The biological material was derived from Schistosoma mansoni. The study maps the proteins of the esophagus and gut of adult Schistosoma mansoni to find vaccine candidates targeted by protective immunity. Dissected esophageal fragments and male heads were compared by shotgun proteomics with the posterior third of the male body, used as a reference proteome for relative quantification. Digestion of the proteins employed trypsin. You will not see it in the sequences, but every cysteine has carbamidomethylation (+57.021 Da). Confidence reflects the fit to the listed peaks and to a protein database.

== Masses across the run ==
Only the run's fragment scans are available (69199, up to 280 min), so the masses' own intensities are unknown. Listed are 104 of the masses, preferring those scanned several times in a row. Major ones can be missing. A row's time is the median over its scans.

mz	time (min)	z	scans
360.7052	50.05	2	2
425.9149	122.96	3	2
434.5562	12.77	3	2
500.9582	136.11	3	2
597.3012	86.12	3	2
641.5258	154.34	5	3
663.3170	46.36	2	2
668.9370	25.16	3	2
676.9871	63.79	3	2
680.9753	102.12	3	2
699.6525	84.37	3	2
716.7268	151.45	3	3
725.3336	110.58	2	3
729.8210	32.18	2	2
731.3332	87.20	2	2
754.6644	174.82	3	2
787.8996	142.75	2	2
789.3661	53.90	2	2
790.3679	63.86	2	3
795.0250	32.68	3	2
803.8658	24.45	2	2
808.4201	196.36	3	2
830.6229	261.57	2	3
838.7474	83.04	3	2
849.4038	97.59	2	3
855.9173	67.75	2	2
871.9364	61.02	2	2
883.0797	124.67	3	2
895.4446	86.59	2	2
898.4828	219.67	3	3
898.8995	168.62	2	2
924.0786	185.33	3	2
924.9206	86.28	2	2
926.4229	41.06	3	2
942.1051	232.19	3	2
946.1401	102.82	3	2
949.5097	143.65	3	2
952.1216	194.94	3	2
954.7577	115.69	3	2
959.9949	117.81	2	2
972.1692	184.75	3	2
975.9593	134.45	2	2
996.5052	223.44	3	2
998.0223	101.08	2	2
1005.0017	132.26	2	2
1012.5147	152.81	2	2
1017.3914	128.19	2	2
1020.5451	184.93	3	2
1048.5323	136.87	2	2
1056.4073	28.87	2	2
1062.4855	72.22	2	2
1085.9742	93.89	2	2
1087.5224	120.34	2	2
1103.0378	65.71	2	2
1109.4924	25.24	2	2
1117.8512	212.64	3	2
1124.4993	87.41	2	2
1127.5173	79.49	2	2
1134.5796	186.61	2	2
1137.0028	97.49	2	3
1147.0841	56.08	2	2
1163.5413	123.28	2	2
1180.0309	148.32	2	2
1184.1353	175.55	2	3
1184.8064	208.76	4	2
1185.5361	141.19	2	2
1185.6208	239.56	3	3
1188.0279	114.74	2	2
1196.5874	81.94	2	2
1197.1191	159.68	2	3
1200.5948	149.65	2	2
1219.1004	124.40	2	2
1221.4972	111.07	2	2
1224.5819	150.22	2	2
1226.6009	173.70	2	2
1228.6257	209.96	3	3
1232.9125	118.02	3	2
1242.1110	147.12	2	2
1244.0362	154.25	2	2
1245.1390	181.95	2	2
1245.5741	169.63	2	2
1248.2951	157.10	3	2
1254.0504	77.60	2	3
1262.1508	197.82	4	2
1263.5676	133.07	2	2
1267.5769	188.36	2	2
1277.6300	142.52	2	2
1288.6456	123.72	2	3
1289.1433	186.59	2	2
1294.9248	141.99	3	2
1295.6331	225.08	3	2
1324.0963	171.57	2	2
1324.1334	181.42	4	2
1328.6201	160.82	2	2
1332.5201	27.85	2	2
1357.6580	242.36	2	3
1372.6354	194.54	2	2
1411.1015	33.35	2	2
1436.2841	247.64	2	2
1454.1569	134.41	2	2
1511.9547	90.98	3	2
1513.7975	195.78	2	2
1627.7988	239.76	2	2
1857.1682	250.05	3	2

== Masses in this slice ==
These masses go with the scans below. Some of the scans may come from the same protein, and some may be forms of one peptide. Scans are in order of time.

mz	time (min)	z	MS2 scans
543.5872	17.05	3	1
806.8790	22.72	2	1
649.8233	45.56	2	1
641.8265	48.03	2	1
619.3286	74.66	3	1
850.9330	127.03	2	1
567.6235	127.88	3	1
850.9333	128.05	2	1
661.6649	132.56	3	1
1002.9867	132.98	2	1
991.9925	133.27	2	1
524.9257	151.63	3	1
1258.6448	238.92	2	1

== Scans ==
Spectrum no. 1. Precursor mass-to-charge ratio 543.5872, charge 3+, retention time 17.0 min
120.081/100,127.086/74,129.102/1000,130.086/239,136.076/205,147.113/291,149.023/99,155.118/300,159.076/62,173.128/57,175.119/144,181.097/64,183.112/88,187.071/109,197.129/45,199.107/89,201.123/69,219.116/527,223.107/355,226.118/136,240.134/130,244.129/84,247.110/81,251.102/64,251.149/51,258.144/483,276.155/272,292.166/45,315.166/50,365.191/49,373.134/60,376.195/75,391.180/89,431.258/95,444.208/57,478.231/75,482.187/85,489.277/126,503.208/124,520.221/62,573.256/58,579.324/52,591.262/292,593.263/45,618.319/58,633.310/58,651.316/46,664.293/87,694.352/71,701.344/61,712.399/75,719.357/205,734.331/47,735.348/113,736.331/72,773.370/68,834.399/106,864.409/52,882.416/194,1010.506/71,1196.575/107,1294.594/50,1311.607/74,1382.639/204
Identified fragments:
| m/z | ion |
|---|---|
| 147.113 | y1 |
| 276.155 | y2 |
| 391.180 | y3 |
| 520.221 | y4 |
| 591.262 | y5 |
| 719.357 | y6 |
| 882.416 | y7 |
| 1010.506 | y8 |
| 1196.575 | y10 |
| 1311.607 | y11 |
| 1382.639 | y12 |
| 247.110 | b2 |
| 129.102 | y1-H2O |
| 130.086 | y1-NH3 |
| 258.144 | y2-H2O |
| 573.256 | y5-H2O |
| 701.344 | y6-H2O |
| 864.409 | y7-H2O |
| 1294.594 | y11-NH3 |
| 183.112 | b2-CH4SO |
| 219.116 | a2 |
| 159.076 | internal-AD-CO |
| 187.071 | internal-AD |
| 244.129 | internal-DK |
| 292.166 | internal-KY |
| 315.166 | internal-ADK |
| 373.134 | internal-ADAD |
| 444.208 | internal-KAED |
| 478.231 | internal-ADKY |
| 136.076 | imm(Y) |
What it could be:
#1 M(ox)VADADKYKAEDEK | 99%

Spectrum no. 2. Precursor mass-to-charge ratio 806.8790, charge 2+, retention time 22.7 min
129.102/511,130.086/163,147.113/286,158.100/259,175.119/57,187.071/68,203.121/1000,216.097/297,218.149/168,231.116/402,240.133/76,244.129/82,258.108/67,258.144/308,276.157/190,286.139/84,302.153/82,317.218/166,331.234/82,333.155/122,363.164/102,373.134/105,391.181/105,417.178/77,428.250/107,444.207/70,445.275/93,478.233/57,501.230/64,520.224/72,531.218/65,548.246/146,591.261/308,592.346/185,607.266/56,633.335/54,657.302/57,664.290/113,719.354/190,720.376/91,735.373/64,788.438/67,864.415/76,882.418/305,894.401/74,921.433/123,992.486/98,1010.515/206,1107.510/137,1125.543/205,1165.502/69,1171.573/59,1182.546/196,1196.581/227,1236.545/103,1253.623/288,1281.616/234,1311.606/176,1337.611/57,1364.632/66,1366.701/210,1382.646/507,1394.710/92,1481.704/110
Relative to scan 1, this peptide measures about 16.00 Da lighter. The peaks in common include scan 1's y4, y5, y6, y7, y8, y10, y11 and y12. Moved by the same mass: scan 1's b2 to 231.116.
Identified fragments:
| m/z | ion |
|---|---|
| 147.113 | y1 |
| 276.157 | y2 |
| 391.181 | y3 |
| 520.224 | y4 |
| 591.261 | y5 |
| 719.354 | y6 |
| 882.418 | y7 |
| 1010.515 | y8 |
| 1125.543 | y9 |
| 1196.581 | y10 |
| 1311.606 | y11 |
| 1382.646 | y12 |
| 1481.704 | y13 |
| 231.116 | b2 |
| 302.153 | b3 |
| 417.178 | b4 |
| 894.401 | b8 |
| 1337.611 | b12 |
| 129.102 | y1-H2O |
| 130.086 | y1-NH3 |
| 258.144 | y2-H2O |
| 864.415 | y7-H2O |
| 1364.632 | y12-H2O |
| 203.121 | a2 |
| 187.071 | internal-AD |
| 244.129 | internal-DK |
| 258.108 | internal-ADA |
| 286.139 | internal-VAD |
| 373.134 | internal-ADAD |
| 444.207 | internal-KAED |
| 478.233 | internal-ADKY |
What it could be:
#1 MVADADKYKAEDEK | 99%

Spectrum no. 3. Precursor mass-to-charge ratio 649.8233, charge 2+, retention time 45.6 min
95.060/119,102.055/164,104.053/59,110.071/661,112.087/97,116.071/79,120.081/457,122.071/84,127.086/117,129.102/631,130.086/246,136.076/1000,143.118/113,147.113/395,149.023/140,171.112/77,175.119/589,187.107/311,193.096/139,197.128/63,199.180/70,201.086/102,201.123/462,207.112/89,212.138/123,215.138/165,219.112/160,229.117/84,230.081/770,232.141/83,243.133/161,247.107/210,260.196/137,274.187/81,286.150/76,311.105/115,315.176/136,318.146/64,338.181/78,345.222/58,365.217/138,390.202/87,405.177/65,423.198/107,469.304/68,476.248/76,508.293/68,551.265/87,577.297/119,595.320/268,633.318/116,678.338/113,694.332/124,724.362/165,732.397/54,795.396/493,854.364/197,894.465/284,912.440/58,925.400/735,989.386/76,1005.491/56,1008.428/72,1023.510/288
Identified fragments:
| m/z | ion |
|---|---|
| 175.119 | y1 |
| 232.141 | y2 |
| 345.222 | y3 |
| 508.293 | y4 |
| 595.320 | y5 |
| 724.362 | y6 |
| 795.396 | y7 |
| 894.465 | y8 |
| 1023.510 | y9 |
| 405.177 | b3 |
| 1005.491 | y9-H2O |
| 212.138 | b2-CH4SO |
| 102.055 | imm(E) |
| 104.053 | imm(M) |
| 112.087 | imm(R-NH3) |
| 136.076 | imm(Y) |
What it could be:
#1 M(ox)KEVAESYLGR | 99%

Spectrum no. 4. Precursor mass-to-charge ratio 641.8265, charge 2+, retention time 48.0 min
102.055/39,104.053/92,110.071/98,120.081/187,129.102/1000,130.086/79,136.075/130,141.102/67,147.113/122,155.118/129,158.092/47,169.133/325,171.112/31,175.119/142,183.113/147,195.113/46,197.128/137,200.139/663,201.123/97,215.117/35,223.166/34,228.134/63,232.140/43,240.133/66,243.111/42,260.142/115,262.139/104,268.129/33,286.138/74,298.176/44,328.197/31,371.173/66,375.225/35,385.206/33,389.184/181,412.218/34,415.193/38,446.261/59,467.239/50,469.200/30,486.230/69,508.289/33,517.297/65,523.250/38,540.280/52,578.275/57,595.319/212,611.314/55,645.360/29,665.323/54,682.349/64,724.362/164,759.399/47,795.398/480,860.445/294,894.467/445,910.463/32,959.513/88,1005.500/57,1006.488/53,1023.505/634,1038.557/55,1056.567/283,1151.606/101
Against scan 3, this peptide measures about 15.99 Da lighter. The peaks in common include that scan's y1, y2, y4, y5, y6, y7, y8 and y9. Moved by the same mass: that scan's b3 to 389.184.
Identified fragments:
| m/z | ion |
|---|---|
| 175.119 | y1 |
| 232.140 | y2 |
| 508.289 | y4 |
| 595.319 | y5 |
| 724.362 | y6 |
| 795.398 | y7 |
| 894.467 | y8 |
| 1023.505 | y9 |
| 1151.606 | y10 |
| 260.142 | b2 |
| 389.184 | b3 |
| 158.092 | y1-NH3 |
| 328.197 | y3-NH3 |
| 1005.500 | y9-H2O |
| 1006.488 | y9-NH3 |
| 371.173 | b3-H2O |
| 102.055 | imm(E) |
| 104.053 | imm(M) |
| 136.075 | imm(Y) |
What it could be:
#1 MKEVAESYLGR | 99%

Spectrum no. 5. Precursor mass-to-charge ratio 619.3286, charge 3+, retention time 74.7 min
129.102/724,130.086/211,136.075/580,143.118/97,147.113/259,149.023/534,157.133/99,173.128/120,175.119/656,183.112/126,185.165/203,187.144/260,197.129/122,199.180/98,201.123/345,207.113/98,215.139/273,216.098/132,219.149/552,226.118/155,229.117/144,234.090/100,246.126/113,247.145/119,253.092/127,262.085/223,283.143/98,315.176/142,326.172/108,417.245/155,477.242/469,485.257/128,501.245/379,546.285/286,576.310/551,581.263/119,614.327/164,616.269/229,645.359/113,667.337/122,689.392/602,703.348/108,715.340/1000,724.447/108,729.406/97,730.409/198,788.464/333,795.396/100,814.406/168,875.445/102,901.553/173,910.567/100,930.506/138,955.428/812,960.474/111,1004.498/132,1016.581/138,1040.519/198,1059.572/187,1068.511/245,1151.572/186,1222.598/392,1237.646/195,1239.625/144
Identified fragments:
| m/z | ion |
|---|---|
| 175.119 | y1 |
| 477.242 | y5 |
| 576.310 | y6 |
| 689.392 | y7 |
| 788.464 | y8 |
| 901.553 | y9 |
| 1016.581 | y10 |
| 703.348 | b6 |
| 955.428 | b8 |
| 1068.511 | b9 |
| 1040.519 | a9 |
What it could be:
#1 MDKSQIHDIVLVGGSTR | 99%

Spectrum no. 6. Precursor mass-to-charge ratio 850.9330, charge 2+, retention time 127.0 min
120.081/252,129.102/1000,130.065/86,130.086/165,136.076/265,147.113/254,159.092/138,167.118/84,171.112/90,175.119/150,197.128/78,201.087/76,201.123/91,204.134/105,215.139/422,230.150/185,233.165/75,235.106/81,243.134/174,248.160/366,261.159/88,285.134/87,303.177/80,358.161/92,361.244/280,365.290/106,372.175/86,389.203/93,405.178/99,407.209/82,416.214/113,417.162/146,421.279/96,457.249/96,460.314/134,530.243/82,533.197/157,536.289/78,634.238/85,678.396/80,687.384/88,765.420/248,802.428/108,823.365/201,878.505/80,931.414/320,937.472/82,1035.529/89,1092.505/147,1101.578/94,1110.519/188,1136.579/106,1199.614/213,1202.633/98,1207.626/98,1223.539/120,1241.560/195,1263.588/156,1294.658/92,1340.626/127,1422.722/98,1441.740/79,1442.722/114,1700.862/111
Identified fragments:
| m/z | ion |
|---|---|
| 147.113 | y1 |
| 248.160 | y2 |
| 361.244 | y3 |
| 460.314 | y4 |
| 678.396 | y6 |
| 765.420 | y7 |
| 878.505 | y8 |
| 1136.579 | y10 |
| 1207.626 | y11 |
| 1294.658 | y12 |
| 1441.740 | y13 |
| 407.209 | b3 |
| 823.365 | b7 |
| 1110.519 | b10 |
| 1241.560 | b11 |
| 1340.626 | b12 |
| 129.102 | y1-H2O |
| 130.086 | y1-NH3 |
| 230.150 | y2-H2O |
| 389.203 | b3-H2O |
| 1092.505 | b10-H2O |
| 1223.539 | b11-H2O |
| 1700.862 | precursor |
| 372.175 | internal-EEI |
| 405.178 | internal-SSMV |
| 417.162 | internal-SAEE |
| 120.081 | imm(F) |
What it could be:
#1 KMFSAEEISSMVLTK | 99%

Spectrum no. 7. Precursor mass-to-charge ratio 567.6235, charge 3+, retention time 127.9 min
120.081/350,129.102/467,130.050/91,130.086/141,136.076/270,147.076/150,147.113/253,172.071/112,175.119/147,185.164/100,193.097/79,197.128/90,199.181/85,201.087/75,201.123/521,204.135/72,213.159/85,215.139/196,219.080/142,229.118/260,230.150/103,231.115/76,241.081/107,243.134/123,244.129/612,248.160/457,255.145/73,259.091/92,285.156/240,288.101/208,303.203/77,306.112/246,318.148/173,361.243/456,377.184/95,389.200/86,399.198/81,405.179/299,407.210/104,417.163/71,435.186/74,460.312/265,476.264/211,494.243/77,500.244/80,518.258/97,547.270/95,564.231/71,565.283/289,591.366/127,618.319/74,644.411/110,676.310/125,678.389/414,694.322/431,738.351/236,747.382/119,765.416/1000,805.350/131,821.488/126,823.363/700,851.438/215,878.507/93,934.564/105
Same neutral mass as scan 6, in a different charge state. Recurring here: scan 6's b7, y1, y2, y3, y4, y6, y7 and y8.
Identified fragments:
| m/z | ion |
|---|---|
| 147.113 | y1 |
| 248.160 | y2 |
| 361.243 | y3 |
| 460.312 | y4 |
| 678.389 | y6 |
| 765.416 | y7 |
| 878.507 | y8 |
| 407.210 | b3 |
| 494.243 | b4 |
| 565.283 | b5 |
| 694.322 | b6 |
| 823.363 | b7 |
| 129.102 | y1-H2O |
| 130.086 | y1-NH3 |
| 230.150 | y2-H2O |
| 389.200 | b3-H2O |
| 547.270 | b5-H2O |
| 676.310 | b6-H2O |
| 805.350 | b7-H2O |
| 185.164 | internal-VL-CO |
| 197.128 | internal-LT-H2O |
| 201.087 | internal-AE |
| 201.123 | internal-IS |
| 213.159 | internal-VL |
| 215.139 | internal-LT |
| 219.080 | internal-SM |
| 231.115 | internal-MV |
| 241.081 | internal-EE-H2O |
| 243.134 | internal-EI |
| 259.091 | internal-EE |
| 288.101 | internal-SSM-H2O |
| 306.112 | internal-SSM |
| 318.148 | internal-SMV |
| 405.179 | internal-SSMV |
| 417.163 | internal-SAEE |
| 435.186 | internal-FSAE |
| 120.081 | imm(F) |
What it could be:
#1 KMFSAEEISSMVLTK | 99%

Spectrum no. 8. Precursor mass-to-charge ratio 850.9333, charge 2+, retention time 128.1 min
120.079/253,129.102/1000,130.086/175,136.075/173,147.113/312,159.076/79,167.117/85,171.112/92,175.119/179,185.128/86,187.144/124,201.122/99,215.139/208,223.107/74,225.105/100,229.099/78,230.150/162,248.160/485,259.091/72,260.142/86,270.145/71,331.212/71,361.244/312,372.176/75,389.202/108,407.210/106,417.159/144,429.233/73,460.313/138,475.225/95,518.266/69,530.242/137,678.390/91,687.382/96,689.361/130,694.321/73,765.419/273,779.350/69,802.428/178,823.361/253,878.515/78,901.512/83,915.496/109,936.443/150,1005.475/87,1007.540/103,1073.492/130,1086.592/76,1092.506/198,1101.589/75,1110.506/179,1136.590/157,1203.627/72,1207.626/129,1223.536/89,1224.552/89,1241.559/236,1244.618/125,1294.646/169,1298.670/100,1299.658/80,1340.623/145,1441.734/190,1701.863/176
The same precursor as scan 6. Recurring here: scan 6's y4, y6, y7, y8, y10, y11, y12 and y13.
Identified fragments:
| m/z | ion |
|---|---|
| 147.113 | y1 |
| 248.160 | y2 |
| 361.244 | y3 |
| 460.313 | y4 |
| 678.390 | y6 |
| 765.419 | y7 |
| 878.515 | y8 |
| 1007.540 | y9 |
| 1136.590 | y10 |
| 1207.626 | y11 |
| 1294.646 | y12 |
| 1441.734 | y13 |
| 260.142 | b2 |
| 407.210 | b3 |
| 694.321 | b6 |
| 823.361 | b7 |
| 936.443 | b8 |
| 1110.506 | b10 |
| 1241.559 | b11 |
| 1340.623 | b12 |
| 129.102 | y1-H2O |
| 130.086 | y1-NH3 |
| 230.150 | y2-H2O |
| 389.202 | b3-H2O |
| 1005.475 | b9-H2O |
| 1092.506 | b10-H2O |
| 1223.536 | b11-H2O |
| 159.076 | internal-SA |
| 187.144 | internal-LT-CO |
| 201.122 | internal-IS |
| 215.139 | internal-LT |
| 259.091 | internal-EE |
| 372.176 | internal-EEI |
| 417.159 | internal-SAEE |
| 120.079 | imm(F) |
What it could be:
#1 KMFSAEEISSMVLTK | 99%

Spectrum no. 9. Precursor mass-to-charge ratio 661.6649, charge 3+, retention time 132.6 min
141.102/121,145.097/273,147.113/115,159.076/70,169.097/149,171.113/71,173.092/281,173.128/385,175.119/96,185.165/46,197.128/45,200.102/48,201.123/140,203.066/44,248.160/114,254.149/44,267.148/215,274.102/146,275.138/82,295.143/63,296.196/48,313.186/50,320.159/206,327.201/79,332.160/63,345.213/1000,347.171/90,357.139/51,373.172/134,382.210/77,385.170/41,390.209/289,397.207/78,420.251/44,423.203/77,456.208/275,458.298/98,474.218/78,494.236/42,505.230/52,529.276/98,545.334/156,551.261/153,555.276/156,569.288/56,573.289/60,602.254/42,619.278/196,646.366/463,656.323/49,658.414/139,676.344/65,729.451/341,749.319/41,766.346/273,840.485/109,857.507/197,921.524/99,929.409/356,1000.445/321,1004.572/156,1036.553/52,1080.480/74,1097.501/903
Identified fragments:
| m/z | ion |
|---|---|
| 175.119 | y1 |
| 390.209 | y3 |
| 505.230 | y4 |
| 619.278 | y5 |
| 766.346 | y6 |
| 929.409 | y7 |
| 1000.445 | y8 |
| 1097.501 | y9 |
| 201.123 | b2 |
| 474.218 | b5 |
| 573.289 | b6 |
| 602.254 | y5-NH3 |
| 749.319 | y6-NH3 |
| 1080.480 | y9-NH3 |
| 385.170 | b4-H2O |
| 456.208 | b5-H2O |
| 555.276 | b6-H2O |
| 173.128 | a2 |
| 274.102 | internal-SDA |
| 332.160 | internal-PAY |
| 373.172 | internal-VSDA |
What it could be:
#1 TVSDAVITVPAYFNDSQR | 99%
Another precursor seems to contribute: TAFFQALSIPTK [z=2] - y1 147.113, b2 173.092, y2 248.160, b3 320.159, y3 345.213, y4 458.298, y6 658.414, y7 729.451, y8 857.507, y9 1004.572

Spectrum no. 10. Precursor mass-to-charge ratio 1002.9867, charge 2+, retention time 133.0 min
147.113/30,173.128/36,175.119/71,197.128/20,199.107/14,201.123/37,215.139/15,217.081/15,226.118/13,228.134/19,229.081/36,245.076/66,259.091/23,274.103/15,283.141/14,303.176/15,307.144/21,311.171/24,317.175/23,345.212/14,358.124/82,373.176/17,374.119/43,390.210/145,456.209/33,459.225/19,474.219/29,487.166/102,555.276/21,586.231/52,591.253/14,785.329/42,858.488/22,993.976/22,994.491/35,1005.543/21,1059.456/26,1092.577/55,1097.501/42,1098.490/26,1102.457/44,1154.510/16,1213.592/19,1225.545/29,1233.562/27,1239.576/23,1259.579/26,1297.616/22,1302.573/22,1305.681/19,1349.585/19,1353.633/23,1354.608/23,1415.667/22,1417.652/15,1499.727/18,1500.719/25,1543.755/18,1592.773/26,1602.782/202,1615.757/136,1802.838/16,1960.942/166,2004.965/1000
Identified fragments: -
What it could be: no reliable match

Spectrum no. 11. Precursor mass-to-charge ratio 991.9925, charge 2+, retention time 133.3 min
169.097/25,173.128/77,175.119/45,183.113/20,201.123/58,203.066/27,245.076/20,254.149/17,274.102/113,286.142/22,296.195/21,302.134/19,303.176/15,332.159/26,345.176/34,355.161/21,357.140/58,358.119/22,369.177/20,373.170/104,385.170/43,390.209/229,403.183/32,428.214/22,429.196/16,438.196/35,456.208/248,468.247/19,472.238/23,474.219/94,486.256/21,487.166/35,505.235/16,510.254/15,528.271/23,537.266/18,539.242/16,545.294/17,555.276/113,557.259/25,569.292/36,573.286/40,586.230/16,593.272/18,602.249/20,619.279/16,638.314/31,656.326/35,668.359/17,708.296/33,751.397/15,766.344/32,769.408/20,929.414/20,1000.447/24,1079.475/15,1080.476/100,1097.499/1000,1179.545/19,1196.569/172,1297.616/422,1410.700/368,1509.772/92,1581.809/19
The same neutral mass as scan 9, in a different charge state. Shared peaks include that scan's y1, y3, y4, y5, y6, y7, y8 and y9.
Identified fragments:
| m/z | ion |
|---|---|
| 175.119 | y1 |
| 303.176 | y2 |
| 390.209 | y3 |
| 505.235 | y4 |
| 619.279 | y5 |
| 766.344 | y6 |
| 929.414 | y7 |
| 1000.447 | y8 |
| 1097.499 | y9 |
| 1196.569 | y10 |
| 1297.616 | y11 |
| 1410.700 | y12 |
| 1509.772 | y13 |
| 201.123 | b2 |
| 403.183 | b4 |
| 474.219 | b5 |
| 573.286 | b6 |
| 602.249 | y5-NH3 |
| 1080.476 | y9-NH3 |
| 1179.545 | y10-NH3 |
| 183.113 | b2-H2O |
| 385.170 | b4-H2O |
| 456.208 | b5-H2O |
| 555.276 | b6-H2O |
| 668.359 | b7-H2O |
| 769.408 | b8-H2O |
| 173.128 | a2 |
| 545.294 | a6 |
| 169.097 | internal-PA |
| 203.066 | internal-SD |
| 274.102 | internal-SDA |
| 286.142 | internal-DAV |
| 302.134 | internal-VSD |
| 332.159 | internal-PAY |
| 373.170 | internal-VSDA |
| 593.272 | internal-PAYFN |
| 708.296 | internal-PAYFND |
What it could be:
#1 TVSDAVITVPAYFNDSQR | 99%

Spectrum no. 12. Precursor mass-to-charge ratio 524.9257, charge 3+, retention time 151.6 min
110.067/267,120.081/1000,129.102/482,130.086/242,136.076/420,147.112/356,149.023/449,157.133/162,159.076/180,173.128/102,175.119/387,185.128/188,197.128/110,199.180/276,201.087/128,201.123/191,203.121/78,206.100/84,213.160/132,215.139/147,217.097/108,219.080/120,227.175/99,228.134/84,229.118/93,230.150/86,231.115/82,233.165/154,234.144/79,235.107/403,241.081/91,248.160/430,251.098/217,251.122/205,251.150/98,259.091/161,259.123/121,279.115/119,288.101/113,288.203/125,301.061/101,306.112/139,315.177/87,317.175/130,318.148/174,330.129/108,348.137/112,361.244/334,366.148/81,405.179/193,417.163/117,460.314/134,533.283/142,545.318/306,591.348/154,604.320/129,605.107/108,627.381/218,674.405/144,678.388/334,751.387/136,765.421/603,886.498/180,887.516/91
Compared with scan 7, this peptide measures about 128.09 Da lighter. The peaks in common include that scan's y1, y2, y3, y4, y6 and y7. Shifted by that mass: that scan's b3 to 279.115 (b2 here), b4 to 366.148 (b3 here).
Identified fragments:
| m/z | ion |
|---|---|
| 147.112 | y1 |
| 248.160 | y2 |
| 361.244 | y3 |
| 460.314 | y4 |
| 591.348 | y5 |
| 678.388 | y6 |
| 765.421 | y7 |
| 604.320 | y11^2+ |
| 279.115 | b2 |
| 366.148 | b3 |
| 129.102 | y1-H2O |
| 130.086 | y1-NH3 |
| 230.150 | y2-H2O |
| 348.137 | b3-H2O |
| 251.122 | a2 |
| 288.101 | internal-SSM-H2O |
| 306.112 | internal-SSM |
| 318.148 | internal-SMV |
| 330.129 | internal-AEE |
| 405.179 | internal-SSMV |
| 417.163 | internal-SAEE |
| 120.081 | imm(F) |
What it could be:
#1 MFSAEEISSMVLTK | 99%

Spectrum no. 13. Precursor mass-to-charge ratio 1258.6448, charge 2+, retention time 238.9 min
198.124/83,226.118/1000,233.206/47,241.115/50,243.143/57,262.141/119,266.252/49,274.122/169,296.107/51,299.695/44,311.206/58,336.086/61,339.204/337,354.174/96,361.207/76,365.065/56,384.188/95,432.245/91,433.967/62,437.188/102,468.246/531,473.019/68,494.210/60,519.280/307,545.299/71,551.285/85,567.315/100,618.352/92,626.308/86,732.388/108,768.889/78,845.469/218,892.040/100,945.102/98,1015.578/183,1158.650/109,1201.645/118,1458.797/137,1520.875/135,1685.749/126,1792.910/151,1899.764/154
Identified fragments:
| m/z | ion |
|---|---|
| 262.141 | y2 |
| 361.207 | y3 |
| 432.245 | y4 |
| 519.280 | y5 |
| 618.352 | y6 |
| 732.388 | y7 |
| 845.469 | y8 |
| 1015.578 | y10 |
| 384.188 | b4 |
| 626.308 | b6 |
| 339.204 | internal-PQI |
| 468.246 | internal-PQIE |
| 567.315 | internal-PQIEV |
What it could be:
#1 GTPQIEVTFDIDANGILNVSAVDK | 90%

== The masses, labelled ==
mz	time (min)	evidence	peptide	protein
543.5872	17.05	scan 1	M(ox)VADADKYKAEDEK	Heat shock 70 kDa protein homolog (P08418)
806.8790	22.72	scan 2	MVADADKYKAEDEK	Heat shock 70 kDa protein homolog (P08418)
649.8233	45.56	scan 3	M(ox)KEVAESYLGR	Heat shock 70 kDa protein homolog (P08418)
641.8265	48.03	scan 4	MKEVAESYLGR	Heat shock 70 kDa protein homolog (P08418)
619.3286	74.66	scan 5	MDKSQIHDIVLVGGSTR	Heat shock 70 kDa protein homolog (P08418)
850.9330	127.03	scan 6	KMFSAEEISSMVLTK	Heat shock 70 kDa protein homolog (P08418)
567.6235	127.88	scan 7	KMFSAEEISSMVLTK	Heat shock 70 kDa protein homolog (P08418)
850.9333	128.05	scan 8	KMFSAEEISSMVLTK	Heat shock 70 kDa protein homolog (P08418)
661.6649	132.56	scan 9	TVSDAVITVPAYFNDSQR	Heat shock 70 kDa protein homolog (P08418)
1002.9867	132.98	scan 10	no label	-
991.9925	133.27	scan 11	TVSDAVITVPAYFNDSQR	Heat shock 70 kDa protein homolog (P08418)
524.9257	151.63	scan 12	MFSAEEISSMVLTK	Heat shock 70 kDa protein homolog (P08418)
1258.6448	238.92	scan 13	GTPQIEVTFDIDANGILNVSAVDK	Heat shock 70 kDa protein homolog (P08418)

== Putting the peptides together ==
- Scans 1, 2, 3, 4, 5, 6, 7, 8, 9, 11, 12 and 13: 7 peptides of Heat shock 70 kDa protein homolog (P08418). These scans cover residues 110-153, 324-340, 468-491 and 516-529 of its 637 residues.